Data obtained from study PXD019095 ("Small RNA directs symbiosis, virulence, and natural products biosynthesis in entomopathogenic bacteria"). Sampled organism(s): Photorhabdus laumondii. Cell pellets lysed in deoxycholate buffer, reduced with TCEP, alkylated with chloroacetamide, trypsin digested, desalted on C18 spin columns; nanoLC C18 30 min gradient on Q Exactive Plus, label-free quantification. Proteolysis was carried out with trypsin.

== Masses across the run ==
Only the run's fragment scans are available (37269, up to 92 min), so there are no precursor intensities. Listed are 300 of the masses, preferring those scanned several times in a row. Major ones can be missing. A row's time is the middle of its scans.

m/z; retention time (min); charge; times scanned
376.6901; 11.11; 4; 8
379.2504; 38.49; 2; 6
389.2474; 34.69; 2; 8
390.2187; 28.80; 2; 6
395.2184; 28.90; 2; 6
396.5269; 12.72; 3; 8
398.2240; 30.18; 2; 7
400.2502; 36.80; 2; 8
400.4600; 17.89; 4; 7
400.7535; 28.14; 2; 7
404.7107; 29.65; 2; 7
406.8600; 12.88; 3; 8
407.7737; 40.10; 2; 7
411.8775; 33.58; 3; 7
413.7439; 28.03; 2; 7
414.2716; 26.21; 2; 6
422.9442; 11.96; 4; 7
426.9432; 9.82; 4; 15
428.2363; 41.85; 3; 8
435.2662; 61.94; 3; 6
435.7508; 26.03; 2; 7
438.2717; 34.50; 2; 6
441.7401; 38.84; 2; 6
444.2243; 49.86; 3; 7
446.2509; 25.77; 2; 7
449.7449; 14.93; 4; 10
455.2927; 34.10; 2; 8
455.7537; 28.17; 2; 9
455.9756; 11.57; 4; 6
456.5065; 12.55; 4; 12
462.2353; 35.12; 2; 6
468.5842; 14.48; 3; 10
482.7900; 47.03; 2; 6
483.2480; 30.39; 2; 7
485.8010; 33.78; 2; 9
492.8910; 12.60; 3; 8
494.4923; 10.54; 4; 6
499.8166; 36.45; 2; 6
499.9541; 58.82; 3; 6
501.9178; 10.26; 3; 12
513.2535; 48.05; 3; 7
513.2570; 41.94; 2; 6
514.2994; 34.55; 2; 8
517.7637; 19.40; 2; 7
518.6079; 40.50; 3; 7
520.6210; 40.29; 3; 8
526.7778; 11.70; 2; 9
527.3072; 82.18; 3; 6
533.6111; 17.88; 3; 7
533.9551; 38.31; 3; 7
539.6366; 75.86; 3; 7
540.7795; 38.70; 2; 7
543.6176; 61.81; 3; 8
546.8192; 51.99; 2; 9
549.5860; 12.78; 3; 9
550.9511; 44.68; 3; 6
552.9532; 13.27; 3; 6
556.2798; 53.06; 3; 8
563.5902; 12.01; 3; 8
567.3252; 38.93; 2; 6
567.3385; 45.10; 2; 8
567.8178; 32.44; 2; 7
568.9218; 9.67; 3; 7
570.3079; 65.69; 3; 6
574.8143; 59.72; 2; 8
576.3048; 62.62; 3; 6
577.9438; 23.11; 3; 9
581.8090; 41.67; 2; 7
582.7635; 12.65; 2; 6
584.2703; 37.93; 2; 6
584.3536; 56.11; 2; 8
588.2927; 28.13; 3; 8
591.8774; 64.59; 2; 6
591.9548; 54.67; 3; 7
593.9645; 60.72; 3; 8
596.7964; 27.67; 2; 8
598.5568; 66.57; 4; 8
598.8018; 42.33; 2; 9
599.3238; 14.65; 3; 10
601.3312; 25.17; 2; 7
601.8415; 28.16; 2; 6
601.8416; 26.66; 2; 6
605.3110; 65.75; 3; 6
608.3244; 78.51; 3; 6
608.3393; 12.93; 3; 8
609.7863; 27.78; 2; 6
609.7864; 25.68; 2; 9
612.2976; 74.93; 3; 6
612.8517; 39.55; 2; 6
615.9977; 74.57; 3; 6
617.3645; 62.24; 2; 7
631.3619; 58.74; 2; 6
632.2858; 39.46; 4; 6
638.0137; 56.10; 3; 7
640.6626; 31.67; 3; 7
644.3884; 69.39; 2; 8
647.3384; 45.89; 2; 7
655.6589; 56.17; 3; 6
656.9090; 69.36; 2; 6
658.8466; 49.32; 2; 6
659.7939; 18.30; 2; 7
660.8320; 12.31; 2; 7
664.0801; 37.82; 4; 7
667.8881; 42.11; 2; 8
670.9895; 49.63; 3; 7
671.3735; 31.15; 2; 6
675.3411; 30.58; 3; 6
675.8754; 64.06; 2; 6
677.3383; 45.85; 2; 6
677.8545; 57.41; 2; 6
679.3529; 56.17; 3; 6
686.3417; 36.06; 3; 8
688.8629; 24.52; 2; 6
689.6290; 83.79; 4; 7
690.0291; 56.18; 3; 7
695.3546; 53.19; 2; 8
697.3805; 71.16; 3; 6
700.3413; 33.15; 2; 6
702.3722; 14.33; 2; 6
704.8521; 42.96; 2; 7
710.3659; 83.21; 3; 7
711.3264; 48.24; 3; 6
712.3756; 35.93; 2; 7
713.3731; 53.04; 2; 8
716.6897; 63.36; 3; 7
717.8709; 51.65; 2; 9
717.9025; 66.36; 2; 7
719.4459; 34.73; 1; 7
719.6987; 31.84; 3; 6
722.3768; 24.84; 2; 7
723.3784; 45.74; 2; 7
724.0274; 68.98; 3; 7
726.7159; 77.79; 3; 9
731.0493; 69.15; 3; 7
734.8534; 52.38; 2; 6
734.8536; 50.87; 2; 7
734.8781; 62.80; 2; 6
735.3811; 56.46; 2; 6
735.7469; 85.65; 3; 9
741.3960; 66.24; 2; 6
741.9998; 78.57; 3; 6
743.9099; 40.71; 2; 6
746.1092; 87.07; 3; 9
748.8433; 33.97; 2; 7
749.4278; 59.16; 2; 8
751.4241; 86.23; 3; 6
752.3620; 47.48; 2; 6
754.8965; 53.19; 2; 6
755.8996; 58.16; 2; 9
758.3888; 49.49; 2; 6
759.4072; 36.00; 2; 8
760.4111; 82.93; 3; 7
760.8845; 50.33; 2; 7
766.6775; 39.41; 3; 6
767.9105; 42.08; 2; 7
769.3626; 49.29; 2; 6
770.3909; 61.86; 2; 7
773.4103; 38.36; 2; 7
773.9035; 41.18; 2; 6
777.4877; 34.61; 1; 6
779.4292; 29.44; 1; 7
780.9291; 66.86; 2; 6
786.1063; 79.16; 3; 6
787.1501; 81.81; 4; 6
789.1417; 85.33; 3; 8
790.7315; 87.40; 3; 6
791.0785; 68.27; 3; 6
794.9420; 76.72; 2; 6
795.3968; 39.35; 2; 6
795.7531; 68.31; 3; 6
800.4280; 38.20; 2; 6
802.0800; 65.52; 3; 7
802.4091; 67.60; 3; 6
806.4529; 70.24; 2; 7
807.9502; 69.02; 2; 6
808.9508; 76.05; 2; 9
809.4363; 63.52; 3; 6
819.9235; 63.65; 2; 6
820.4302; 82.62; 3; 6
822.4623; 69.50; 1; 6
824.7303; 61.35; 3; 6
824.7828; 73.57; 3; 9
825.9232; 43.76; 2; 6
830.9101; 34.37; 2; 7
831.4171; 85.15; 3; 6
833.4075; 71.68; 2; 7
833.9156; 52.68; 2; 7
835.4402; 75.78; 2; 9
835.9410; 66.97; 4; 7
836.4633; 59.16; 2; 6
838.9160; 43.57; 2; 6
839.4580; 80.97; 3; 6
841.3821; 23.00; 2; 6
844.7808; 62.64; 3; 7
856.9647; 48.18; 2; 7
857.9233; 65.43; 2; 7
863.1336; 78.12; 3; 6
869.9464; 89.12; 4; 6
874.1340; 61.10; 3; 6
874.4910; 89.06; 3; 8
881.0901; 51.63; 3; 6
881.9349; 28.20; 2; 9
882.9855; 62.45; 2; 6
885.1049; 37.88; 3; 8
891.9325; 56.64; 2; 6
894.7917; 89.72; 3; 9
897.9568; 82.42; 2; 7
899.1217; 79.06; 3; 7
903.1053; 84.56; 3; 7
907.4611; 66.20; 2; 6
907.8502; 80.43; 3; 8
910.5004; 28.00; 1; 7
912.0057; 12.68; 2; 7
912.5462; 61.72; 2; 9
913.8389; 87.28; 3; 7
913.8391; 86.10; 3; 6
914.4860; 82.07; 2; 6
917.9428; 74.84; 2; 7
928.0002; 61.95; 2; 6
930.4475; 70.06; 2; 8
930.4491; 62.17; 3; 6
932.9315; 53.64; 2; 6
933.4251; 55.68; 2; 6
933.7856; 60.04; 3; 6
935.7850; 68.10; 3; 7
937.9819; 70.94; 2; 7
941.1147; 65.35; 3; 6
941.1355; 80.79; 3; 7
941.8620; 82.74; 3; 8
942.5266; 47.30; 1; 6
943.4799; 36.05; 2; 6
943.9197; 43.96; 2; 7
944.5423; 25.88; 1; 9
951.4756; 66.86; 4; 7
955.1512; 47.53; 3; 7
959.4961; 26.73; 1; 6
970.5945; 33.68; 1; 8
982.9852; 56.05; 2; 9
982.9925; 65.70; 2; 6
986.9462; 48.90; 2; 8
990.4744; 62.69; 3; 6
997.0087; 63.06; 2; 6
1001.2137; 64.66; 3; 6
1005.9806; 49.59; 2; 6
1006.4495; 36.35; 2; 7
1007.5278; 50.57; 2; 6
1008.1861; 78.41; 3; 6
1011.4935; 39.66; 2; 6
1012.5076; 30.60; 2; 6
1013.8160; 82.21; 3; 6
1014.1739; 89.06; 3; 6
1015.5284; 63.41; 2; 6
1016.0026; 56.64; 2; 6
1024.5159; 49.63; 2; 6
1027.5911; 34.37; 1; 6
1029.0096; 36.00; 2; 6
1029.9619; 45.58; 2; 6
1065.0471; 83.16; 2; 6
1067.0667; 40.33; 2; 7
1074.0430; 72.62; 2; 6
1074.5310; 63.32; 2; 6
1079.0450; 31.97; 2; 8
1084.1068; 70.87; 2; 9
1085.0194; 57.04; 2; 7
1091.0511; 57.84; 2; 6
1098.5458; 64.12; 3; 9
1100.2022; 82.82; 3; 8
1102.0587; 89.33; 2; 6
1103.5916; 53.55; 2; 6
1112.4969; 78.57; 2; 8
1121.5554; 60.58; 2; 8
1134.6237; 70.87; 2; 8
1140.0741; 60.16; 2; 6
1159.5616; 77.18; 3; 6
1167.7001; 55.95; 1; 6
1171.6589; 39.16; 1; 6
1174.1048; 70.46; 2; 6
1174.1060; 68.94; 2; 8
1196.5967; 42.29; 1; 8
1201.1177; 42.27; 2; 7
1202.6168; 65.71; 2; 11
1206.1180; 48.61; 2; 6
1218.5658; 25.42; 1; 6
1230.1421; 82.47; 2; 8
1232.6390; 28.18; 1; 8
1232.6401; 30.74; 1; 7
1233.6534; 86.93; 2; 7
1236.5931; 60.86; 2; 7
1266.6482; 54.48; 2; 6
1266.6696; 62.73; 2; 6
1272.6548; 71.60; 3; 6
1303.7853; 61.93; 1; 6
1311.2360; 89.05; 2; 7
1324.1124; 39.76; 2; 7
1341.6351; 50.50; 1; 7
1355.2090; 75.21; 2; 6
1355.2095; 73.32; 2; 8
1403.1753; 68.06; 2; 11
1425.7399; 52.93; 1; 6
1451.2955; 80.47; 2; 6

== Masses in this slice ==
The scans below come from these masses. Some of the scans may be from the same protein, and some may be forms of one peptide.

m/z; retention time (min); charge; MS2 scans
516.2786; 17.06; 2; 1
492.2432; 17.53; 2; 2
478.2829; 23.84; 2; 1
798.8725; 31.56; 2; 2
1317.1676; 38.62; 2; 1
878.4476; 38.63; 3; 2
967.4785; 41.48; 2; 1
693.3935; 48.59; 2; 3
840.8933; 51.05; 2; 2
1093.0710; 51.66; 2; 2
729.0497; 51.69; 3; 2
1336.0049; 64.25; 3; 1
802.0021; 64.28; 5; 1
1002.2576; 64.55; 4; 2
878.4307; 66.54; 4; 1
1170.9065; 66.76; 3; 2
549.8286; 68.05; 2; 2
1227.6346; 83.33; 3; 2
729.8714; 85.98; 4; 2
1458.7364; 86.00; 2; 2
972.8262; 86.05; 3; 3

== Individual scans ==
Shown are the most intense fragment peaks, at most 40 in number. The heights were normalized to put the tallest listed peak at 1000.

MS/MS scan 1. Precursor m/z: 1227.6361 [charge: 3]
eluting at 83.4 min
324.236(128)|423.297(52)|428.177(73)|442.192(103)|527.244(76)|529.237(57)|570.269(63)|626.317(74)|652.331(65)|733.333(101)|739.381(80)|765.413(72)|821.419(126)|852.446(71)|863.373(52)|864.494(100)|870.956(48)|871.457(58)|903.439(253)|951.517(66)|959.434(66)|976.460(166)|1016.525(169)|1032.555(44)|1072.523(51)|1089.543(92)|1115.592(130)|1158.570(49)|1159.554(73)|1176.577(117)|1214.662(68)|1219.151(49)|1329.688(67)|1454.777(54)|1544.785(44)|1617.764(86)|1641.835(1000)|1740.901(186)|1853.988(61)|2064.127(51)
ID: ALMMSTNNILSPASGEPIIVPSQDVVLGLYYMTR - 90%
Peak annotations:
423.297  PIIV internal
428.177  PSQD internal
442.192  PASGE internal
527.244  PSQDV internal
570.269  y(4)
626.317  PSQDVV internal
733.333  y(5)
821.419  y(14) 2+
863.373  b(8)
870.956  y(15) 2+
871.457  y(15) 2+ isotope
903.439  y(7)
959.434  b(9)-NH3
976.460  b(9)
1016.525  y(8)
1032.555  y(18) 2+
1072.523  b(10)-NH3
1089.543  b(10)
1115.592  y(9)
1158.570  b(11)-H2O
1159.554  b(11)-NH3
1176.577  b(11)
1214.662  y(10)
1329.688  y(11)
1544.785  y(13)
1617.764  b(16)
1641.835  y(14)
1740.901  y(15)
1853.988  y(16)
2064.127  y(18)

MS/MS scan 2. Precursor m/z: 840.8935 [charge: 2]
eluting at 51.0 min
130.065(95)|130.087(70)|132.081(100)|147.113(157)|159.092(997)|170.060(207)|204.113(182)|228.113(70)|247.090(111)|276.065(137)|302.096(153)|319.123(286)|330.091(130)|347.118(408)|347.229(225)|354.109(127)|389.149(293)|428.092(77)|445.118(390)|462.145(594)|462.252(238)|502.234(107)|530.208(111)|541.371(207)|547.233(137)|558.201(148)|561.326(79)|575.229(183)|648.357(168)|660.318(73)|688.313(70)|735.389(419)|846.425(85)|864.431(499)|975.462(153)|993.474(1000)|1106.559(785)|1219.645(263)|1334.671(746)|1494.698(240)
ID: WC(+57.02)DLLEESSVDSIK - 99%
Peak annotations:
130.087  y(1)-NH3
147.113  y(1)
159.092  W immonium
276.065  C(+57.02)D internal
319.123  a(2)
347.118  b(2)
347.229  y(3)
389.149  C(+57.02)DL internal
462.145  b(3)
462.252  y(4)
502.234  C(+57.02)DLL internal
547.233  a(4)
561.326  y(5)
575.229  b(4)
648.357  y(6)
660.318  a(5)
688.313  b(5)
735.389  y(7)
846.425  y(8)-H2O
864.431  y(8)
975.462  y(9)-H2O
993.474  y(9)
1106.559  y(10)
1219.645  y(11)
1334.671  y(12)
1494.698  y(13)

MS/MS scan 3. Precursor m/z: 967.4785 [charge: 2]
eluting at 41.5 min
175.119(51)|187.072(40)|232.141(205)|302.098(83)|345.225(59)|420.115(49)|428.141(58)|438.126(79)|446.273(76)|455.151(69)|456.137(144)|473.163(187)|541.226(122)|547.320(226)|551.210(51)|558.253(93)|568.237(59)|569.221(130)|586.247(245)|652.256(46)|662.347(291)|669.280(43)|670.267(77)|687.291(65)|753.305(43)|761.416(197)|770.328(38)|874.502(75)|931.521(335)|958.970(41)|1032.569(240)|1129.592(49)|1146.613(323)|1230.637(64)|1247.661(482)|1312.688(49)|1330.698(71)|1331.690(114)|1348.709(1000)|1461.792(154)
ID: DGEGNITTNTGLVDTTIGR - 99%
Peak annotations:
175.119  y(1)
187.072  GE internal
232.141  y(2)
302.098  b(3)
345.225  y(3)
446.273  y(4)
455.151  b(5)-H2O
456.137  b(5)-NH3
473.163  b(5)
547.320  y(5)
558.253  a(6)
568.237  b(6)-H2O
569.221  b(6)-NH3
586.247  b(6)
662.347  y(6)
669.280  b(7)-H2O
670.267  b(7)-NH3
687.291  b(7)
761.416  y(7)
770.328  b(8)-H2O
874.502  y(8)
931.521  y(9)
958.970  prec-NH3 2+
1032.569  y(10)
1129.592  y(11)-NH3
1146.613  y(11)
1230.637  y(12)-NH3
1247.661  y(12)
1330.698  y(13)-H2O
1331.690  y(13)-NH3
1348.709  y(13)
1461.792  y(14)

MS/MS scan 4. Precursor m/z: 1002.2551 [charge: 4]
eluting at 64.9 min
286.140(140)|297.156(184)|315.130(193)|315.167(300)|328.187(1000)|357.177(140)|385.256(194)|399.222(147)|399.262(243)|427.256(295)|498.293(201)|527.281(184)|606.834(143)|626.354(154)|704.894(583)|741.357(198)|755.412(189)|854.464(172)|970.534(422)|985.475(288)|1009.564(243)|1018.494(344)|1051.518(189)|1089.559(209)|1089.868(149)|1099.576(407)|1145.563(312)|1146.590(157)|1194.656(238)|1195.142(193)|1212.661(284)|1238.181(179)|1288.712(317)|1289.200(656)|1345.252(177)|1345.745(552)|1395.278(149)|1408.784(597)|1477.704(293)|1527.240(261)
ID: LVDVAQDLVVTEDDC(+57.02)GTHDGILMTPVIEGGDVKEPLR - 90%
Peak annotations:
286.140  DVA internal
315.130  AQD internal
328.187  b(3)
357.177  QDL internal
385.256  y(3)
399.222  DGIL internal
399.262  a(4)
427.256  b(4)
498.293  b(5)
606.834  y(11) 2+
626.354  b(6)
704.894  y(13) 2+
755.412  y(14) 2+
854.464  b(8)
970.534  y(9)
985.475  y(27) 3+
1018.494  y(28) 3+
1051.518  y(29) 3+
1099.576  y(10)
1194.656  y(11)-H2O
1212.661  y(11)
1408.784  y(13)
1477.704  y(27) 2+
1527.240  y(28) 2+

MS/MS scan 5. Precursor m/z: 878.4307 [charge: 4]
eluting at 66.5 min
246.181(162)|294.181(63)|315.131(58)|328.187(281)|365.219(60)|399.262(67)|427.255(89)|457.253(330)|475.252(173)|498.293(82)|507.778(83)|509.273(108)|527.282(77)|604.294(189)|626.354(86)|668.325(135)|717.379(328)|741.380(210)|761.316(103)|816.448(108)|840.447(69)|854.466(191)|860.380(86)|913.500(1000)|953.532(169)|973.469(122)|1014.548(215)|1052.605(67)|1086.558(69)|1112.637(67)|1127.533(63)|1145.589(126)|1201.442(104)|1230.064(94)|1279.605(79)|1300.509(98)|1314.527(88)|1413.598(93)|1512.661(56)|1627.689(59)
Against scan 4, this peptide measures about 495.30 Da lighter. The peaks in common include scan 4's b(3), b(4), b(5), b(6) and b(8). Shifted by that mass, divided by the ion's charge: that scan's y(11) to 717.379 (y(7) here), y(13) to 913.500 (y(9) here), y(13) 2+ to 457.253 (y(9) 2+ here), y(27) 2+ to 1230.064 (y(23) 2+ here).
ID: LVDVAQDLVVTEDDC(+57.02)GTHDGILMTPVIEGGDVK - 99%
Peak annotations:
246.181  y(2)
315.131  AQD internal
328.187  b(3)
399.262  a(4)
427.255  b(4)
457.253  y(9) 2+
475.252  y(5)
498.293  b(5)
507.778  y(10) 2+
604.294  y(6)
626.354  b(6)
717.379  y(7)
741.380  b(7)
816.448  y(8)
854.466  b(8)
913.500  y(9)
953.532  b(9)
1014.548  y(10)
1052.605  b(10)
1145.589  y(11)
1230.064  y(23) 2+

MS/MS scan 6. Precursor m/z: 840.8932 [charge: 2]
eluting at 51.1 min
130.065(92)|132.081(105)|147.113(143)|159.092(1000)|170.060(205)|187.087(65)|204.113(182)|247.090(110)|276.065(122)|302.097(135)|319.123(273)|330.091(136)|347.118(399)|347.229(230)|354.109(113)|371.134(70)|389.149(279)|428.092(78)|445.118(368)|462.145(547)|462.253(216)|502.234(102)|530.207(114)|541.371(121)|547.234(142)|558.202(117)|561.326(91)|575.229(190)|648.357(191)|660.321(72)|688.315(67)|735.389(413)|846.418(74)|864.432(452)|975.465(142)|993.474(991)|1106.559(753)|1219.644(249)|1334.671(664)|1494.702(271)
The same precursor as scan 2 and at about the same time. Recurring here: that scan's y(6), y(7), y(8), y(9), y(10), y(11), y(12) and y(13).
ID: WC(+57.02)DLLEESSVDSIK - 99%
Peak annotations:
147.113  y(1)
159.092  W immonium
276.065  C(+57.02)D internal
319.123  a(2)
347.118  b(2)
347.229  y(3)
389.149  C(+57.02)DL internal
462.145  b(3)
462.253  y(4)
502.234  C(+57.02)DLL internal
547.234  a(4)
561.326  y(5)
575.229  b(4)
648.357  y(6)
660.321  a(5)
688.315  b(5)
735.389  y(7)
846.418  y(8)-H2O
864.432  y(8)
975.465  y(9)-H2O
993.474  y(9)
1106.559  y(10)
1219.644  y(11)
1334.671  y(12)
1494.702  y(13)

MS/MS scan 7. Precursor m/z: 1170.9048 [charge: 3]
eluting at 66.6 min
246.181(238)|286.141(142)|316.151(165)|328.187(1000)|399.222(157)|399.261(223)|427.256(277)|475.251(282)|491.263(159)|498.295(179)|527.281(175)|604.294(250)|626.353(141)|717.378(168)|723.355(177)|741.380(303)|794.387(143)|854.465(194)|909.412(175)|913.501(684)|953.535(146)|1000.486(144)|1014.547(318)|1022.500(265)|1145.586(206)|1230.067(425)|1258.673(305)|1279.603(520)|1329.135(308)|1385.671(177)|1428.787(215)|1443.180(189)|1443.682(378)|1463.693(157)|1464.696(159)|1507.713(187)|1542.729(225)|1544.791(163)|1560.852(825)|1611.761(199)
The same neutral mass as scan 5, at another charge and at about the same time. Shared peaks include scan 5's y(2), y(5), y(6), y(7), y(9), y(10), y(11) and y(23) 2+.
ID: LVDVAQDLVVTEDDC(+57.02)GTHDGILMTPVIEGGDVK - 99%
Peak annotations:
246.181  y(2)
286.141  DVA internal
328.187  b(3)
399.222  DGIL internal
399.261  a(4)
427.256  b(4)
475.251  y(5)
498.295  b(5)
604.294  y(6)
626.353  b(6)
717.378  y(7)
741.380  b(7)
854.465  b(8)
913.501  y(9)
953.535  b(9)
1014.547  y(10)
1145.586  y(11)
1230.067  y(23) 2+
1258.673  y(12)
1279.603  y(24) 2+
1329.135  y(25) 2+
1385.671  y(26) 2+
1428.787  y(14)
1443.180  y(27) 2+
1443.682  y(27) 2+ isotope
1542.729  y(29) 2+
Likely co-fragmented peptide: LSDLSSQFNNNVLDATMGWTK (2+), giving b(3) 316.151, y(4) 491.263, y(6) 723.355, y(7) 794.387, y(8) 909.412, y(9) 1022.500, y(13) 1463.693

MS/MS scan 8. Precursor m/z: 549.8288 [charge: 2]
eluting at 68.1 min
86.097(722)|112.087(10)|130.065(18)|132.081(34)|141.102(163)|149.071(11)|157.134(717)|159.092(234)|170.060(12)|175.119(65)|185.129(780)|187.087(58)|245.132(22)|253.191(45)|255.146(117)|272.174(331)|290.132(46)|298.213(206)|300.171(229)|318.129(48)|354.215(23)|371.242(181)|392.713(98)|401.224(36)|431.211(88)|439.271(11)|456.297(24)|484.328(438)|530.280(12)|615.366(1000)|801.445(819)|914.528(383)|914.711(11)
ID: AILWMIVPR - 99%
Peak annotations:
86.097  L/I immonium
112.087  R-NH3 immonium
157.134  a(2)
159.092  W immonium
175.119  y(1)
185.129  b(2)
245.132  MI internal
255.146  y(2)-NH3
272.174  y(2)
290.132  WM-CO internal
298.213  b(3)
300.171  LW internal
318.129  WM internal
354.215  y(3)-NH3
371.242  y(3)
392.713  y(6)-NH3 2+
401.224  y(6) 2+
431.211  LWM internal
484.328  y(4)
530.280  WMIV internal
615.366  y(5)
801.445  y(6)
914.528  y(7)

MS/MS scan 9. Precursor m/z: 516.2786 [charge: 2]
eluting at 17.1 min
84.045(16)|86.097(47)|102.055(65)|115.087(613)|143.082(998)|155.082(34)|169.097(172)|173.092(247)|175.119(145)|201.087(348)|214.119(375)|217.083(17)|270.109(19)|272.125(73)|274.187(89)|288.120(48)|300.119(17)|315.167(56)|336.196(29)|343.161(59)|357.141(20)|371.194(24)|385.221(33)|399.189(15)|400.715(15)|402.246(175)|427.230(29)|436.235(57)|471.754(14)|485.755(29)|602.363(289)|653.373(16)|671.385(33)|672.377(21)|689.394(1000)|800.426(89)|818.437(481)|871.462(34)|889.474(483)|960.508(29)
ID: AAAESSIQVR - 99%
Peak annotations:
84.045  E-H2O immonium
86.097  L/I immonium
102.055  E immonium
115.087  a(2)
143.082  b(2)
173.092  AE-CO internal
175.119  y(1)
201.087  AE internal
214.119  b(3)
217.083  ES internal
270.109  AES-H2O internal
272.125  AAE internal
274.187  y(2)
288.120  AES internal
315.167  a(4)
336.196  y(6)-H2O 2+
343.161  b(4)
385.221  y(3)-NH3
400.715  y(7)-H2O 2+
402.246  y(3)
436.235  y(8)-H2O 2+
471.754  y(9)-H2O 2+
602.363  y(5)
671.385  y(6)-H2O
672.377  y(6)-H2O isotope
689.394  y(6)
800.426  y(7)-H2O
818.437  y(7)
871.462  y(8)-H2O
889.474  y(8)
960.508  y(9)

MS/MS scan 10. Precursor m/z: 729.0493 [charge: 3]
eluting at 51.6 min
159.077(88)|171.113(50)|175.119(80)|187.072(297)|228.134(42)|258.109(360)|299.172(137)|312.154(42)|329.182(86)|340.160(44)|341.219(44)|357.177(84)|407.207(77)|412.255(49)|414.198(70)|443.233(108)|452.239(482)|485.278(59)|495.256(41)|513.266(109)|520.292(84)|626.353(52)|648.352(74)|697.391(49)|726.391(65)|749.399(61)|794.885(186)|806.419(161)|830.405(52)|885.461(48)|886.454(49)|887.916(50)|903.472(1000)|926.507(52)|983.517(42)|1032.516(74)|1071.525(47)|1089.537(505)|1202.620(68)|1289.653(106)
ID: GEAVGVIAAQSIGEPGTQLTMR - 99%
Peak annotations:
159.077  a(2)
171.113  AV internal
175.119  y(1)
187.072  b(2)
228.134  AVG internal
258.109  b(3)
329.182  a(4)
341.219  GVIA internal
357.177  b(4)
407.207  y(3)
414.198  b(5)
443.233  y(8)-H2O 2+
452.239  y(8) 2+
485.278  a(6)
495.256  b(6)-H2O
513.266  b(6)
520.292  y(4)
626.353  b(7)
648.352  y(5)
697.391  b(8)
749.399  y(6)
806.419  y(7)
885.461  y(8)-H2O
886.454  y(8)-H2O isotope
903.472  y(8)
983.517  b(11)
1032.516  y(9)
1071.525  y(10)-H2O
1089.537  y(10)
1202.620  y(11)
1289.653  y(12)

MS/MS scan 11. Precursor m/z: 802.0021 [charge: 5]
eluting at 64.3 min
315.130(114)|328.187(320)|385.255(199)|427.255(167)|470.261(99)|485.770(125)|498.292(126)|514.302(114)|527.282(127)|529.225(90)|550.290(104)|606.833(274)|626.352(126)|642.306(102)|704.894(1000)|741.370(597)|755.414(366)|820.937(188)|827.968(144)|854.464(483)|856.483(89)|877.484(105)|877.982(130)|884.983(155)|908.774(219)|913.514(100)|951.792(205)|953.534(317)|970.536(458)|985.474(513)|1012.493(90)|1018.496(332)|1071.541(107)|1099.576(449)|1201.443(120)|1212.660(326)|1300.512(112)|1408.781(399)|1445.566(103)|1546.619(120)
Same neutral mass as scan 4, in a different charge state. Recurring here: scan 4's y(10), y(11), y(11) 2+, y(13), y(13) 2+, y(14) 2+, y(27) 3+ and y(28) 3+.
ID: LVDVAQDLVVTEDDC(+57.02)GTHDGILMTPVIEGGDVKEPLR - 99%
Peak annotations:
315.130  AQD internal
328.187  b(3)
385.255  y(3)
427.255  b(4)
470.261  y(13) 3+
485.770  y(9) 2+
498.292  b(5)
514.302  y(4)
550.290  y(10) 2+
606.833  y(11) 2+
626.352  b(6)
704.894  y(13) 2+
741.370  b(7)
755.414  y(14) 2+
820.937  y(15) 2+
854.464  b(8)
856.483  y(7)
877.484  y(16) 2+
877.982  y(16) 2+ isotope
908.774  y(25) 3+
913.514  y(8)
951.792  y(26) 3+
953.534  b(9)
970.536  y(9)
985.474  y(27) 3+
1018.496  y(28) 3+
1099.576  y(10)
1212.660  y(11)
1408.781  y(13)

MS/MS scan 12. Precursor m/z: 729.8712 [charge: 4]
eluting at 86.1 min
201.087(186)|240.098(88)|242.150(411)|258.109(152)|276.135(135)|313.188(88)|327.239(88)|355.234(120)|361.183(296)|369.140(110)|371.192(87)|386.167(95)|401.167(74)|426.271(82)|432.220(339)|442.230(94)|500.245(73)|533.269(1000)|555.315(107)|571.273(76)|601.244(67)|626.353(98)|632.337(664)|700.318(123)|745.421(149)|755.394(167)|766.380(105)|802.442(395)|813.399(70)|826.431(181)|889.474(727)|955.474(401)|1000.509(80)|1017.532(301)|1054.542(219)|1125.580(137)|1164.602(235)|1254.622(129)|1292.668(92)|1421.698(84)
ID: AGIIAEAEAEVAEIQEQFQSGLVTAGER - 99%
Peak annotations:
201.087  AE internal
240.098  QE-H2O internal
242.150  b(3)
258.109  QE internal
276.135  QF internal
327.239  a(4)
355.234  b(4)
361.183  y(3)
371.192  EIQ internal
386.167  QEQ internal
401.167  AEAE internal
426.271  b(5)
432.220  y(4)
442.230  AEIQ internal
533.269  y(5)
555.315  b(6)
626.353  b(7)
632.337  y(6)
745.421  y(7)
755.394  b(8)
766.380  y(14)-H2O 2+
802.442  y(8)
826.431  b(9)
889.474  y(9)
955.474  b(10)
1000.509  y(10)-NH3
1017.532  y(10)
1054.542  b(11)
1125.580  b(12)
1164.602  y(11)
1254.622  b(13)
1292.668  y(12)
1421.698  y(13)

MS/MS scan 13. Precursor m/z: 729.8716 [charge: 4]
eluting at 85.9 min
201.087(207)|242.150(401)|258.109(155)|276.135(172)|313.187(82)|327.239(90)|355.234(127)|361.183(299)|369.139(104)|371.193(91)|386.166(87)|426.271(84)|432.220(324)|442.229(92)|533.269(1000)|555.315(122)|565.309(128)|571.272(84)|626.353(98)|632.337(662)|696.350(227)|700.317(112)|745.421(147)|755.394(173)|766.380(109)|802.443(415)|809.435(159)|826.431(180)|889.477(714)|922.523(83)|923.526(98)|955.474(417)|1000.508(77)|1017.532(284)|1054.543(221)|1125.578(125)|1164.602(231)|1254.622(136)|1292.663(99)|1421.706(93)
The same precursor as scan 12 and at about the same time. Recurring here: that scan's y(6), y(7), y(8), y(9), y(10), y(11), y(12) and y(13).
ID: AGIIAEAEAEVAEIQEQFQSGLVTAGER - 99%
Peak annotations:
201.087  AE internal
242.150  b(3)
258.109  QE internal
276.135  QF internal
327.239  a(4)
355.234  b(4)
361.183  y(3)
371.193  EIQ internal
386.166  QEQ internal
426.271  b(5)
432.220  y(4)
442.229  AEIQ internal
533.269  y(5)
555.315  b(6)
626.353  b(7)
632.337  y(6)
745.421  y(7)
755.394  b(8)
766.380  y(14)-H2O 2+
802.443  y(8)
826.431  b(9)
889.477  y(9)
955.474  b(10)
1000.508  y(10)-NH3
1017.532  y(10)
1054.543  b(11)
1125.578  b(12)
1164.602  y(11)
1254.622  b(13)
1292.663  y(12)
1421.706  y(13)

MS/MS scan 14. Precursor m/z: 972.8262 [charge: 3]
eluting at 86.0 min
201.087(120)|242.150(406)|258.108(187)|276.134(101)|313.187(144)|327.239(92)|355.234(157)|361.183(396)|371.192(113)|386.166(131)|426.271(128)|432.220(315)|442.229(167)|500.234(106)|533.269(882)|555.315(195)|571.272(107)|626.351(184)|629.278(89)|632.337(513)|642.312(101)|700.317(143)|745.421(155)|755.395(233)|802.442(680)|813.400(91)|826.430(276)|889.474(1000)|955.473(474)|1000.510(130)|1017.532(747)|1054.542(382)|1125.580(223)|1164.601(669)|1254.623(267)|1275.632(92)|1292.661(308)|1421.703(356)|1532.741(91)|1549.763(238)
The same neutral mass as scan 13, in a different charge state and at about the same time. The peaks in common include that scan's y(6), y(7), y(8), y(9), y(10), y(11), y(12) and y(13).
ID: AGIIAEAEAEVAEIQEQFQSGLVTAGER - 99%
Peak annotations:
201.087  AE internal
242.150  b(3)
258.108  QE internal
276.134  QF internal
327.239  a(4)
355.234  b(4)
361.183  y(3)
371.192  EIQ internal
386.166  QEQ internal
426.271  b(5)
432.220  y(4)
442.229  AEIQ internal
500.234  EIQE internal
533.269  y(5)
555.315  b(6)
626.351  b(7)
632.337  y(6)
745.421  y(7)
755.395  b(8)
802.442  y(8)
826.430  b(9)
889.474  y(9)
955.473  b(10)
1000.510  y(10)-NH3
1017.532  y(10)
1054.542  b(11)
1125.580  b(12)
1164.601  y(11)
1254.623  b(13)
1275.632  y(12)-NH3
1292.661  y(12)
1421.703  y(13)
1532.741  y(14)-NH3
1549.763  y(14)

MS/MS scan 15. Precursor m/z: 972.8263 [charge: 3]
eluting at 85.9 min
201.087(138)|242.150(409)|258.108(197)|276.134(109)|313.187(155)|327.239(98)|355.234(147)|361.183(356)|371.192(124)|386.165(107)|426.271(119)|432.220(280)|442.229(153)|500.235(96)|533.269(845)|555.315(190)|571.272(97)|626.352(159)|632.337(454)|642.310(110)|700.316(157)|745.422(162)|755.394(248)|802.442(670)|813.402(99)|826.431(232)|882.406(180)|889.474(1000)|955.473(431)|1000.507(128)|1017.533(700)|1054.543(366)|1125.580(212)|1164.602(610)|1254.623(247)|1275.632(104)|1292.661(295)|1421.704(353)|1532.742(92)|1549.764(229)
The same neutral mass as scan 13, at another charge and at about the same time. The peaks in common include scan 13's y(6), y(7), y(8), y(9), y(10), y(11), y(12) and y(13).
ID: AGIIAEAEAEVAEIQEQFQSGLVTAGER - 99%
Peak annotations:
201.087  AE internal
242.150  b(3)
258.108  QE internal
276.134  QF internal
327.239  a(4)
355.234  b(4)
361.183  y(3)
371.192  EIQ internal
386.165  QEQ internal
426.271  b(5)
432.220  y(4)
442.229  AEIQ internal
500.235  EIQE internal
533.269  y(5)
555.315  b(6)
626.352  b(7)
632.337  y(6)
745.422  y(7)
755.394  b(8)
802.442  y(8)
826.431  b(9)
889.474  y(9)
955.473  b(10)
1000.507  y(10)-NH3
1017.533  y(10)
1054.543  b(11)
1125.580  b(12)
1164.602  y(11)
1254.623  b(13)
1275.632  y(12)-NH3
1292.661  y(12)
1421.704  y(13)
1532.742  y(14)-NH3
1549.764  y(14)

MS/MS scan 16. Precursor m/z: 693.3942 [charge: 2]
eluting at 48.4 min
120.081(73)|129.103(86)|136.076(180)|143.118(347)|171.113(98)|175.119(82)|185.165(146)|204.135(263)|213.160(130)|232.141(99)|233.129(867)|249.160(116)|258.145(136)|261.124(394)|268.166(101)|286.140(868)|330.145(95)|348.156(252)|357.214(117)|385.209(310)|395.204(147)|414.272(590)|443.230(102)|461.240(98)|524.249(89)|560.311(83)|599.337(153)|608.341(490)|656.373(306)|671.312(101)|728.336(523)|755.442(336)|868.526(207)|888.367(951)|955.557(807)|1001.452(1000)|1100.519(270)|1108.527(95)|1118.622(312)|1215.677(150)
ID: GLPYSLVNQPLGK - 99%
Peak annotations:
129.103  y(1)-H2O
136.076  Y immonium
143.118  a(2)
171.113  b(2)
204.135  y(2)
268.166  b(3)
330.145  PYS-H2O internal
348.156  PYS internal
414.272  y(4)
461.240  LPYS internal
560.311  PYSLV internal
599.337  y(11)-H2O 2+
608.341  y(11) 2+
656.373  y(6)
755.442  y(7)
868.526  y(8)
955.557  y(9)
1118.622  y(10)
1215.677  y(11)
Likely co-fragmented peptide: GDIVLC(+57.02)GFEYGR (2+), giving y(1) 175.119, y(2) 232.141, b(3) 286.140, b(4) 385.209, y(3) 395.204, y(4) 524.249, y(5) 671.312, y(6) 728.336, y(7) 888.367, y(8) 1001.452, y(9) 1100.519

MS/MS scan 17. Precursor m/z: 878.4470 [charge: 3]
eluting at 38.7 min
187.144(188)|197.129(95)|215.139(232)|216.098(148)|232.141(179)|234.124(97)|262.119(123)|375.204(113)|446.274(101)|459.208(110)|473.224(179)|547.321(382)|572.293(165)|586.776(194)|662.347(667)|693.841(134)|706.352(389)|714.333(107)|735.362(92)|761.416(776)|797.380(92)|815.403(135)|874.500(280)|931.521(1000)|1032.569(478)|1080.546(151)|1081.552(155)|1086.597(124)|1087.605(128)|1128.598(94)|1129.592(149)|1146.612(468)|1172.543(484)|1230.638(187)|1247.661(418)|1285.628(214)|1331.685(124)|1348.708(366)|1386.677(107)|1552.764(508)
Relative to scan 3, the neutral mass is about 699.38 Da heavier. The peaks in common include scan 3's y(6), y(7), y(8), y(9), y(10), y(11), y(12) and y(13). Shifted by that mass: that scan's b(5) to 1172.543 (b(11) here), b(6) to 1285.628 (b(12) here), b(7) to 1386.677 (b(13) here).
ID: ITEEVKDGEGNITTNTGLVDTTIGR - 99%
Peak annotations:
187.144  a(2)
197.129  b(2)-H2O
215.139  b(2)
216.098  TN internal
232.141  y(2)
446.274  y(4)
459.208  TEEV internal
473.224  b(4)
547.321  y(5)
572.293  b(5)
586.776  b(11) 2+
662.347  y(6)
693.841  b(13) 2+
735.362  b(14)-H2O 2+
761.416  y(7)
874.500  y(8)
931.521  y(9)
1032.569  y(10)
1128.598  y(11)-H2O
1129.592  y(11)-NH3
1146.612  y(11)
1172.543  b(11)
1230.638  y(12)-NH3
1247.661  y(12)
1285.628  b(12)
1331.685  y(13)-NH3
1348.708  y(13)
1386.677  b(13)

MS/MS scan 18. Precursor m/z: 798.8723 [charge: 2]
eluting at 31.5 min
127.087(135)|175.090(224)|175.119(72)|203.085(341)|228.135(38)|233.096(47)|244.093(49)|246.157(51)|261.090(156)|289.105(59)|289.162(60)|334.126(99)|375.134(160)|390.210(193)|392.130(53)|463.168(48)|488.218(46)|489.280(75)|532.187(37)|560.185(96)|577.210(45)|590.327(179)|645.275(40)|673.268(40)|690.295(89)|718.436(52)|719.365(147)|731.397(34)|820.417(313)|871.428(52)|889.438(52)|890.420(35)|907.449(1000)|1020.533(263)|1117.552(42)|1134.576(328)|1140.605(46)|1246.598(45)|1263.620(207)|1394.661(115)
ID: AMMENLSTETVTNR - 99%
Peak annotations:
175.090  a(2)
175.119  y(1)
203.085  b(2)
228.135  NL internal
233.096  ME-CO internal
244.093  EN internal
261.090  ME internal
289.162  y(2)
334.126  b(3)
375.134  MEN internal
390.210  y(3)
392.130  MME internal
463.168  b(4)
488.218  MENL internal
489.280  y(4)
560.185  b(5)-NH3
577.210  b(5)
590.327  y(5)
673.268  b(6)-NH3
690.295  b(6)
719.365  y(6)
820.417  y(7)
889.438  y(8)-H2O
890.420  y(8)-NH3
907.449  y(8)
1020.533  y(9)
1117.552  y(10)-NH3
1134.576  y(10)
1246.598  y(11)-NH3
1263.620  y(11)
1394.661  y(12)

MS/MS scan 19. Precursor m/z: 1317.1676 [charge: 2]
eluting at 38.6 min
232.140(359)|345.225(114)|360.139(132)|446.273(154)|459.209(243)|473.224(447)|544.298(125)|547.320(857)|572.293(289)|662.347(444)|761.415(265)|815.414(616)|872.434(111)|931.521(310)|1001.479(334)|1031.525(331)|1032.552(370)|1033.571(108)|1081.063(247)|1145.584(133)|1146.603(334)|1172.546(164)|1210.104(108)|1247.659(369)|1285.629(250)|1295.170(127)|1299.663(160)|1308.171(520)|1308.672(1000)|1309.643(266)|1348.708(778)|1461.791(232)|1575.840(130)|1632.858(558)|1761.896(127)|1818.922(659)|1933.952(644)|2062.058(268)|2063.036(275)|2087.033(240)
Same neutral mass as scan 17, at another charge and at about the same time. Shared peaks include that scan's y(4), y(5), y(6), y(7), y(9), y(11), y(12) and y(13).
ID: ITEEVKDGEGNITTNTGLVDTTIGR - 99%
Peak annotations:
232.140  y(2)
345.225  y(3)
360.139  TEE internal
446.273  y(4)
459.209  TEEV internal
473.224  b(4)
544.298  a(5)
547.320  y(5)
572.293  b(5)
662.347  y(6)
761.415  y(7)
815.414  b(7)
872.434  b(8)
931.521  y(9)
1001.479  b(9)
1031.525  y(20) 2+
1081.063  y(21) 2+
1145.584  y(22) 2+
1146.603  y(11)
1172.546  b(11)
1210.104  y(23) 2+
1247.659  y(12)
1285.629  b(12)
1308.171  prec-H2O 2+
1308.672  prec-H2O 2+ isotope
1348.708  y(13)
1461.791  y(14)
1575.840  y(15)
1632.858  y(16)
1761.896  y(17)
1818.922  y(18)
1933.952  y(19)
2062.058  y(20)
2063.036  y(20) isotope

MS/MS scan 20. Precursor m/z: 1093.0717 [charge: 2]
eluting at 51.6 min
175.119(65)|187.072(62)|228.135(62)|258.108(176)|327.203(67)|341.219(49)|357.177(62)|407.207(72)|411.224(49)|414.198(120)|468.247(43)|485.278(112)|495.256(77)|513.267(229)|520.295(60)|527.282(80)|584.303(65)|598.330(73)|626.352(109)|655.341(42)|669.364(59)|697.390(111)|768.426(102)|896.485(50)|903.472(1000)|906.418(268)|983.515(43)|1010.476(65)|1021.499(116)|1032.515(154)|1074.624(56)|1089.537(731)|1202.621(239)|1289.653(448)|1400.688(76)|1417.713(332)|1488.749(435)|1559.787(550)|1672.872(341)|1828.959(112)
Same neutral mass as scan 10, at another charge and at about the same time. Recurring here: that scan's y(1), y(3), y(4), y(8), y(9), y(10), y(11) and y(12).
ID: GEAVGVIAAQSIGEPGTQLTMR - 99%
Peak annotations:
175.119  y(1)
187.072  b(2)
228.135  AVG internal
258.108  b(3)
327.203  AVGV internal
341.219  GVIA internal
357.177  b(4)
407.207  y(3)
414.198  b(5)
485.278  a(6)
495.256  b(6)-H2O
513.267  b(6)
520.295  y(4)
626.352  b(7)
697.390  b(8)
768.426  b(9)
896.485  b(10)
903.472  y(8)
983.515  b(11)
1032.515  y(9)
1089.537  y(10)
1202.621  y(11)
1289.653  y(12)
1400.688  y(13)-NH3
1417.713  y(13)
1488.749  y(14)
1559.787  y(15)
1672.872  y(16)
1828.959  y(18)

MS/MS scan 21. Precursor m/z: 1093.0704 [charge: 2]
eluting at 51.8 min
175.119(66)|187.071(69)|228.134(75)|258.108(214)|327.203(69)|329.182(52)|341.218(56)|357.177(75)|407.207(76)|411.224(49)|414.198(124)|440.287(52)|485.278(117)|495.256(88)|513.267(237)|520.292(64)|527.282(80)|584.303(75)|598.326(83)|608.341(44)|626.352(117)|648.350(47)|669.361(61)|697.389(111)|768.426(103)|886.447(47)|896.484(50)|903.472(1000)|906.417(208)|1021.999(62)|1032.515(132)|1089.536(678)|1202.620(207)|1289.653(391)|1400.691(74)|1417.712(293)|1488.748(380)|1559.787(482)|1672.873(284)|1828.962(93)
Same neutral mass as scan 10, in a different charge state and at about the same time. Recurring here: that scan's y(3), y(4), y(5), y(8), y(9), y(10), y(11) and y(12).
ID: GEAVGVIAAQSIGEPGTQLTMR - 99%
Peak annotations:
175.119  y(1)
187.071  b(2)
228.134  AVG internal
258.108  b(3)
327.203  AVGV internal
329.182  a(4)
341.218  GVIA internal
357.177  b(4)
407.207  y(3)
414.198  b(5)
485.278  a(6)
495.256  b(6)-H2O
513.267  b(6)
520.292  y(4)
598.326  PGTQLT internal
608.341  b(7)-H2O
626.352  b(7)
648.350  y(5)
697.389  b(8)
768.426  b(9)
896.484  b(10)
903.472  y(8)
1032.515  y(9)
1089.536  y(10)
1202.620  y(11)
1289.653  y(12)
1400.691  y(13)-NH3
1417.712  y(13)
1488.748  y(14)
1559.787  y(15)
1672.873  y(16)
1828.962  y(18)

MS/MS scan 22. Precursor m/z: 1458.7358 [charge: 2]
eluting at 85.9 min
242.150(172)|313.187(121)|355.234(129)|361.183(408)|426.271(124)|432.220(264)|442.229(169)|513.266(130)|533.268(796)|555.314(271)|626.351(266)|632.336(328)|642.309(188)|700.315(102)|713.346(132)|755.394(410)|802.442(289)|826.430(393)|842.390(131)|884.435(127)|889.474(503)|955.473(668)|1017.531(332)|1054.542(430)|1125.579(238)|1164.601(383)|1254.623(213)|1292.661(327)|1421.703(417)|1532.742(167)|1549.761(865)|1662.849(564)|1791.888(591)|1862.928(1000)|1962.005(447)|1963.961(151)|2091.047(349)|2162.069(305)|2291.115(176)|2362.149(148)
The same neutral mass as scan 15, in a different charge state and at about the same time. Shared peaks include scan 15's y(6), y(8), y(9), y(10), y(11), y(12), y(13) and y(14).
ID: AGIIAEAEAEVAEIQEQFQSGLVTAGER - 99%
Peak annotations:
242.150  b(3)
355.234  b(4)
361.183  y(3)
426.271  b(5)
432.220  y(4)
442.229  AEIQ internal
533.268  y(5)
555.314  b(6)
626.351  b(7)
632.336  y(6)
755.394  b(8)
802.442  y(8)
826.430  b(9)
889.474  y(9)
955.473  b(10)
1017.531  y(10)
1054.542  b(11)
1125.579  b(12)
1164.601  y(11)
1254.623  b(13)
1292.661  y(12)
1421.703  y(13)
1532.742  y(14)-NH3
1549.761  y(14)
1662.849  y(15)
1791.888  y(16)
1862.928  y(17)
1962.005  y(18)
2091.047  y(19)
2162.069  y(20)
2291.115  y(21)
2362.149  y(22)

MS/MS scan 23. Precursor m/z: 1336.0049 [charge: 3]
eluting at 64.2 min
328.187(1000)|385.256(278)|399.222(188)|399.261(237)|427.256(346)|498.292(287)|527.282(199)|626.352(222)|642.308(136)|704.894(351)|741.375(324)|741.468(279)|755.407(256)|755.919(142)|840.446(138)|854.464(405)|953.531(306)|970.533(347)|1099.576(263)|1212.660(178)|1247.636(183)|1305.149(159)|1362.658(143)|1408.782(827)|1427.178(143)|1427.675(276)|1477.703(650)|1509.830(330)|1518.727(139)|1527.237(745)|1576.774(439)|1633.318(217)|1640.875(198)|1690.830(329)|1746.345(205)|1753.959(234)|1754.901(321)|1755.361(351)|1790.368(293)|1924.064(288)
The same neutral mass as scan 4, in a different charge state. Shared peaks include that scan's y(3), y(9), y(10), y(11), y(13), y(13) 2+, y(27) 2+ and y(28) 2+.
ID: LVDVAQDLVVTEDDC(+57.02)GTHDGILMTPVIEGGDVKEPLR - 99%
Peak annotations:
328.187  b(3)
385.256  y(3)
399.222  DGIL internal
399.261  a(4)
427.256  b(4)
498.292  b(5)
626.352  b(6)
704.894  y(13) 2+
741.375  b(7)
741.468  y(6)
854.464  b(8)
953.531  b(9)
970.533  y(9)
1099.576  y(10)
1212.660  y(11)
1247.636  y(23) 2+
1305.149  y(24) 2+
1362.658  y(25) 2+
1408.782  y(13)
1427.178  y(26) 2+
1427.675  y(26) 2+ isotope
1477.703  y(27) 2+
1509.830  y(14)
1518.727  b(28) 2+
1527.237  y(28) 2+
1576.774  y(29) 2+
1640.875  y(15)
1690.830  y(31) 2+
1746.345  y(32)-NH3 2+
1753.959  y(16)
1790.368  y(33) 2+
1924.064  y(18)

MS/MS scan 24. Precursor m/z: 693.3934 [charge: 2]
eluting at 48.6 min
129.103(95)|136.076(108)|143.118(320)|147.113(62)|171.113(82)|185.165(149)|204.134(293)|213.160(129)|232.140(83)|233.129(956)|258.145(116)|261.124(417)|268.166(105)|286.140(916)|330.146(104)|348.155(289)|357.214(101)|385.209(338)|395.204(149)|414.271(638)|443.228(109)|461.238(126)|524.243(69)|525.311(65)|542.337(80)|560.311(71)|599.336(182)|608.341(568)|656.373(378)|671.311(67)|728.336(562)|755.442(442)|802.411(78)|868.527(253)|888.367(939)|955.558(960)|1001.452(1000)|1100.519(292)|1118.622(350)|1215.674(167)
Same precursor as scan 16 and at about the same time. Shared peaks include that scan's y(4), y(6), y(7), y(8), y(9), y(10), y(11) and y(11) 2+.
ID: GLPYSLVNQPLGK - 99%
Peak annotations:
129.103  y(1)-H2O
136.076  Y immonium
143.118  a(2)
147.113  y(1)
171.113  b(2)
185.165  LV-CO internal
204.134  y(2)
213.160  LV internal
233.129  PY-CO internal
261.124  PY internal
268.166  b(3)
330.146  PYS-H2O internal
348.155  PYS internal
414.271  y(4)
461.238  LPYS internal
560.311  PYSLV internal
599.336  y(11)-H2O 2+
608.341  y(11) 2+
656.373  y(6)
755.442  y(7)
868.527  y(8)
955.558  y(9)
1118.622  y(10)
1215.674  y(11)
Likely co-fragmented peptide: GDIVLC(+57.02)GFEYGR (2+), giving y(2) 232.140, b(3) 286.140, b(4) 385.209, y(3) 395.204, y(4) 524.243, y(5) 671.311, y(6) 728.336, y(7) 888.367, y(8) 1001.452, y(9) 1100.519

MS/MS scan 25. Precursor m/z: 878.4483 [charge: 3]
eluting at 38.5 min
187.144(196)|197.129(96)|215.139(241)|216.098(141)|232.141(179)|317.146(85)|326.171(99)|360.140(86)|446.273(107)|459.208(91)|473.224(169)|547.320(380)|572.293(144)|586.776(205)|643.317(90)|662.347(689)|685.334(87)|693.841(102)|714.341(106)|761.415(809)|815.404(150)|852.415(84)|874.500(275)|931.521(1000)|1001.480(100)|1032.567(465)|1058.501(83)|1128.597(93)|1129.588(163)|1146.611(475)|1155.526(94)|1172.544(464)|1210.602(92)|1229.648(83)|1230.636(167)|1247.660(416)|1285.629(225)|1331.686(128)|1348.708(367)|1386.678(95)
The same neutral mass as scan 19, in a different charge state and at about the same time. The peaks in common include that scan's y(4), y(5), y(6), y(7), y(9), y(11), y(12) and y(13).
ID: ITEEVKDGEGNITTNTGLVDTTIGR - 99%
Peak annotations:
187.144  a(2)
197.129  b(2)-H2O
215.139  b(2)
216.098  TN internal
232.141  y(2)
317.146  TTN internal
326.171  b(3)-H2O
360.140  TEE internal
446.273  y(4)
459.208  TEEV internal
473.224  b(4)
547.320  y(5)
572.293  b(5)
586.776  b(11) 2+
643.317  b(12) 2+
662.347  y(6)
685.334  b(13)-NH3 2+
693.841  b(13) 2+
761.415  y(7)
874.500  y(8)
931.521  y(9)
1001.480  b(9)
1032.567  y(10)
1058.501  b(10)
1128.597  y(11)-H2O
1129.588  y(11)-NH3
1146.611  y(11)
1155.526  b(11)-NH3
1172.544  b(11)
1229.648  y(12)-H2O
1230.636  y(12)-NH3
1247.660  y(12)
1285.629  b(12)
1331.686  y(13)-NH3
1348.708  y(13)
1386.678  b(13)

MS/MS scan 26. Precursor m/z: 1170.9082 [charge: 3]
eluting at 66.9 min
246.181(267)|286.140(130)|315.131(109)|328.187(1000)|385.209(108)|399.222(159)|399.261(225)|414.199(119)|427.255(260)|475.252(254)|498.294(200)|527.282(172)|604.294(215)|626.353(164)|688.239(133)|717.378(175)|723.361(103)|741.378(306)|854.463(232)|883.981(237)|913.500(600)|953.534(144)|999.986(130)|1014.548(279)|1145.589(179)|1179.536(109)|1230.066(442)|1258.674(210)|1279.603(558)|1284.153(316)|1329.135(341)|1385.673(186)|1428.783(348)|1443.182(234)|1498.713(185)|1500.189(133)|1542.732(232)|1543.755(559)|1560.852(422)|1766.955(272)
The same neutral mass as scan 5, at another charge and at about the same time. Shared peaks include scan 5's y(2), y(5), y(6), y(7), y(9), y(10), y(11) and y(23) 2+.
ID: LVDVAQDLVVTEDDC(+57.02)GTHDGILMTPVIEGGDVK - 99%
Peak annotations:
246.181  y(2)
286.140  DVA internal
315.131  AQD internal
328.187  b(3)
385.209  VDVA internal
399.222  DGIL internal
399.261  a(4)
414.199  DVAQ internal
427.255  b(4)
475.252  y(5)
498.294  b(5)
604.294  y(6)
626.353  b(6)
717.378  y(7)
741.378  b(7)
854.463  b(8)
913.500  y(9)
953.534  b(9)
999.986  y(19) 2+
1014.548  y(10)
1145.589  y(11)
1179.536  y(22) 2+
1230.066  y(23) 2+
1258.674  y(12)
1279.603  y(24) 2+
1329.135  y(25) 2+
1385.673  y(26) 2+
1428.783  y(14)
1443.182  y(27) 2+
1498.713  y(28)-NH3 2+
1542.732  y(29) 2+

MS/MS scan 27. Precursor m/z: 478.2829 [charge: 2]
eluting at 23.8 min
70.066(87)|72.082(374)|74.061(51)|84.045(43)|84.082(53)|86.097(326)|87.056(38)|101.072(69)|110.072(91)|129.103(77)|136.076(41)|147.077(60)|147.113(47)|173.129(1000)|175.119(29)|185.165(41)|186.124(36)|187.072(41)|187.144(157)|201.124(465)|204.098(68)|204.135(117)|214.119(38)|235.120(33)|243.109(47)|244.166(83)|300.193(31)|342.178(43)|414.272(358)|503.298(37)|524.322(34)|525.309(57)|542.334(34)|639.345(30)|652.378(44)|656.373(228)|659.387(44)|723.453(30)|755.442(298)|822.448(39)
Compared with scan 24, this peptide measures about 430.22 Da lighter. The peaks in common include that scan's y(1), y(2), y(4), y(6) and y(7).
ID: SLVNQPLGK - 99%
Peak annotations:
70.066  P immonium
72.082  V immonium
84.045  Q-NH3 immonium
84.082  K-NH3 immonium
86.097  L/I immonium
87.056  N immonium
101.072  Q immonium
129.103  y(1)-H2O
147.113  y(1)
173.129  a(2)
186.124  y(2)-H2O
201.124  b(2)
204.135  y(2)
214.119  VN internal
243.109  NQ internal
300.193  b(3)
342.178  VNQ internal
414.272  y(4)
525.309  y(5)-NH3
542.334  y(5)
639.345  b(6)
656.373  y(6)
755.442  y(7)

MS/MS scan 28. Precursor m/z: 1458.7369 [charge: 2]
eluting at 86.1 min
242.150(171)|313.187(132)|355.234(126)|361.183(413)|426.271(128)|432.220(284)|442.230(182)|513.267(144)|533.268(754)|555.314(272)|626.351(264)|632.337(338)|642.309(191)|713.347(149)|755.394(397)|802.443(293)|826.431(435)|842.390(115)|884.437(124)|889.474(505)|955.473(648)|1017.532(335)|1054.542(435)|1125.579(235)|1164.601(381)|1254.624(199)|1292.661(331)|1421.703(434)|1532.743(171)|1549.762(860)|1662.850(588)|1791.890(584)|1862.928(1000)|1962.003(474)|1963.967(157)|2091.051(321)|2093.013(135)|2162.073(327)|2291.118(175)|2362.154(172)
Same neutral mass as scan 13, at another charge and at about the same time. Shared peaks include that scan's y(5), y(6), y(8), y(9), y(10), y(11), y(12) and y(13).
ID: AGIIAEAEAEVAEIQEQFQSGLVTAGER - 99%
Peak annotations:
242.150  b(3)
355.234  b(4)
361.183  y(3)
426.271  b(5)
432.220  y(4)
442.230  AEIQ internal
533.268  y(5)
555.314  b(6)
626.351  b(7)
632.337  y(6)
755.394  b(8)
802.443  y(8)
826.431  b(9)
889.474  y(9)
955.473  b(10)
1017.532  y(10)
1054.542  b(11)
1125.579  b(12)
1164.601  y(11)
1254.624  b(13)
1292.661  y(12)
1421.703  y(13)
1532.743  y(14)-NH3
1549.762  y(14)
1662.850  y(15)
1791.890  y(16)
1862.928  y(17)
1962.003  y(18)
2091.051  y(19)
2162.073  y(20)
2291.118  y(21)
2362.154  y(22)

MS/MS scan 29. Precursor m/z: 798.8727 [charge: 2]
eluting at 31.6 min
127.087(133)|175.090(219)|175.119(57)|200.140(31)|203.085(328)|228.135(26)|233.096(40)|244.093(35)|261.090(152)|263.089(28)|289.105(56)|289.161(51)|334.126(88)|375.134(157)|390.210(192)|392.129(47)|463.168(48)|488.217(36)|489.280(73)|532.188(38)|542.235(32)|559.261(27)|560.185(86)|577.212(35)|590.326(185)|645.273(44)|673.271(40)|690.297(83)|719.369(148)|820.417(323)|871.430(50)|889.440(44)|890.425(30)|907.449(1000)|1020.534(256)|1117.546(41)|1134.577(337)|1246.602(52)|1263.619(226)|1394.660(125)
Same precursor as scan 18 and at about the same time. Recurring here: scan 18's y(5), y(6), y(7), y(8), y(9), y(10), y(11) and y(12).
ID: AMMENLSTETVTNR - 99%
Peak annotations:
175.090  a(2)
175.119  y(1)
200.140  NL-CO internal
203.085  b(2)
228.135  NL internal
233.096  ME-CO internal
244.093  EN internal
261.090  ME internal
263.089  MM internal
289.161  y(2)
334.126  b(3)
375.134  MEN internal
390.210  y(3)
392.129  MME internal
463.168  b(4)
488.217  MENL internal
489.280  y(4)
560.185  b(5)-NH3
577.212  b(5)
590.326  y(5)
673.271  b(6)-NH3
690.297  b(6)
719.369  y(6)
820.417  y(7)
889.440  y(8)-H2O
890.425  y(8)-NH3
907.449  y(8)
1020.534  y(9)
1117.546  y(10)-NH3
1134.577  y(10)
1246.602  y(11)-NH3
1263.619  y(11)
1394.660  y(12)

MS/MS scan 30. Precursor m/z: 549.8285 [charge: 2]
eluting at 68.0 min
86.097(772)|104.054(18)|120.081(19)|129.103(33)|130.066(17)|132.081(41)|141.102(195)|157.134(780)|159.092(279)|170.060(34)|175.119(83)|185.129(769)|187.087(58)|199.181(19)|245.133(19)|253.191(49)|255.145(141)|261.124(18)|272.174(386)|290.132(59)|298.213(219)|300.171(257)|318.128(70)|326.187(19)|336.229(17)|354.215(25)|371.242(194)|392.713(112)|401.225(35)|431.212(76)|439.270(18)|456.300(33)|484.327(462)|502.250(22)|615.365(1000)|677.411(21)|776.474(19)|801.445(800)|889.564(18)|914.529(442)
The same precursor as scan 8 and at about the same time. Shared peaks include that scan's y(1), y(2), y(3), y(4), y(5), y(6), y(6) 2+ and y(7).
ID: AILWMIVPR - 99%
Peak annotations:
86.097  L/I immonium
104.054  M immonium
157.134  a(2)
159.092  W immonium
175.119  y(1)
185.129  b(2)
245.133  MI internal
255.145  y(2)-NH3
272.174  y(2)
290.132  WM-CO internal
298.213  b(3)
300.171  LW internal
318.128  WM internal
354.215  y(3)-NH3
371.242  y(3)
392.713  y(6)-NH3 2+
401.225  y(6) 2+
431.212  LWM internal
484.327  y(4)
615.365  y(5)
801.445  y(6)
914.529  y(7)

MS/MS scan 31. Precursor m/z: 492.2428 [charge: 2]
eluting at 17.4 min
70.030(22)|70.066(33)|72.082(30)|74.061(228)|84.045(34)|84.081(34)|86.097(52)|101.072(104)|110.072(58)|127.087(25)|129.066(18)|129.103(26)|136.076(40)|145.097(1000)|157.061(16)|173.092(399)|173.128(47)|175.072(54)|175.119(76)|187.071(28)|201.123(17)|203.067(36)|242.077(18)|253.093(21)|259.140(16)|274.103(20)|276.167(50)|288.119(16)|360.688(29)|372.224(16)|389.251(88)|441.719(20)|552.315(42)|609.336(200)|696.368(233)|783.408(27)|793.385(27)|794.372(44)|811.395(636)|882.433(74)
ID: no peptide assigned

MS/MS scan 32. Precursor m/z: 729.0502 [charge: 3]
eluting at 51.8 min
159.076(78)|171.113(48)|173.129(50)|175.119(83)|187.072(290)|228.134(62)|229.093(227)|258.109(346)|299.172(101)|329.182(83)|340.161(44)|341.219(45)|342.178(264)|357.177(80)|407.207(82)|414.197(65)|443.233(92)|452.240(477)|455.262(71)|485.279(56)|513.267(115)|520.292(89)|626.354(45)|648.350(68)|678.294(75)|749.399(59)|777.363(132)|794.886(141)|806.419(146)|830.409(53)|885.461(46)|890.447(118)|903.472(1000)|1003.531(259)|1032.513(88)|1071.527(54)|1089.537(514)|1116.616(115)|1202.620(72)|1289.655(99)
The same neutral mass as scan 20, at another charge and at about the same time. Shared peaks include scan 20's y(1), y(3), y(4), y(8), y(9), y(10), y(11) and y(12).
ID: GEAVGVIAAQSIGEPGTQLTMR - 99%
Peak annotations:
159.076  a(2)
171.113  AV internal
175.119  y(1)
187.072  b(2)
228.134  AVG internal
258.109  b(3)
329.182  a(4)
341.219  GVIA internal
357.177  b(4)
407.207  y(3)
414.197  b(5)
443.233  y(8)-H2O 2+
452.240  y(8) 2+
485.279  a(6)
513.267  b(6)
520.292  y(4)
626.354  b(7)
648.350  y(5)
749.399  y(6)
806.419  y(7)
885.461  y(8)-H2O
903.472  y(8)
1032.513  y(9)
1071.527  y(10)-H2O
1089.537  y(10)
1202.620  y(11)
1289.655  y(12)

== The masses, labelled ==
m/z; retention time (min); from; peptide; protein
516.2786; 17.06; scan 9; AAAESSIQVR; rpoC
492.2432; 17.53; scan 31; not assigned; -
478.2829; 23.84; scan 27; SLVNQPLGK; rpoC
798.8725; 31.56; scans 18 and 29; AMMENLSTETVTNR; rpoC
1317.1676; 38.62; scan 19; ITEEVKDGEGNITTNTGLVDTTIGR; rpoC
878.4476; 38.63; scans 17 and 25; ITEEVKDGEGNITTNTGLVDTTIGR; rpoC
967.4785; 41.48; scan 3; DGEGNITTNTGLVDTTIGR; rpoC
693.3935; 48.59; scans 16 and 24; GLPYSLVNQPLGK; rpoC
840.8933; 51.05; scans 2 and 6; WC(+57.02)DLLEESSVDSIK; rpoC
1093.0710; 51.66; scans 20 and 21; GEAVGVIAAQSIGEPGTQLTMR; rpoC
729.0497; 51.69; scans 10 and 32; GEAVGVIAAQSIGEPGTQLTMR; rpoC
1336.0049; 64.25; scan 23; LVDVAQDLVVTEDDC(+57.02)GTHDGILMTPVIEGGDVKEPLR; rpoC
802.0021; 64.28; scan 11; LVDVAQDLVVTEDDC(+57.02)GTHDGILMTPVIEGGDVKEPLR; rpoC
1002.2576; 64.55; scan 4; LVDVAQDLVVTEDDC(+57.02)GTHDGILMTPVIEGGDVKEPLR; rpoC
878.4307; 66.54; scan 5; LVDVAQDLVVTEDDC(+57.02)GTHDGILMTPVIEGGDVK; rpoC
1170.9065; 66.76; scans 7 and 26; LVDVAQDLVVTEDDC(+57.02)GTHDGILMTPVIEGGDVK; rpoC
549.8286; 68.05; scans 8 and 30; AILWMIVPR; rpoC
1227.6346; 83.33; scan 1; ALMMSTNNILSPASGEPIIVPSQDVVLGLYYMTR; rpoC
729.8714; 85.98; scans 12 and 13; AGIIAEAEAEVAEIQEQFQSGLVTAGER; rpoC
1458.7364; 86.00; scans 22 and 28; AGIIAEAEAEVAEIQEQFQSGLVTAGER; rpoC
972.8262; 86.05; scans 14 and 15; AGIIAEAEAEVAEIQEQFQSGLVTAGER; rpoC

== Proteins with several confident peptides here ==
- Scans 1, 2, 3, 4, 5, 6, 7, 8, 9, 10, 11, 12, 13, 14, 15, 16, 17, 18, 19, 20, 21, 22, 23, 24, 25, 26, 27, 28, 29, 30 and 32: 13 peptides of DNA-directed RNA polymerase subunit beta' (rpoC, Q7N9A3). These scans cover residues 482-515, 552-598, 651-678, 696-709, 800-836, 868-881, 912-933 and 944-953 of its 1406 residues.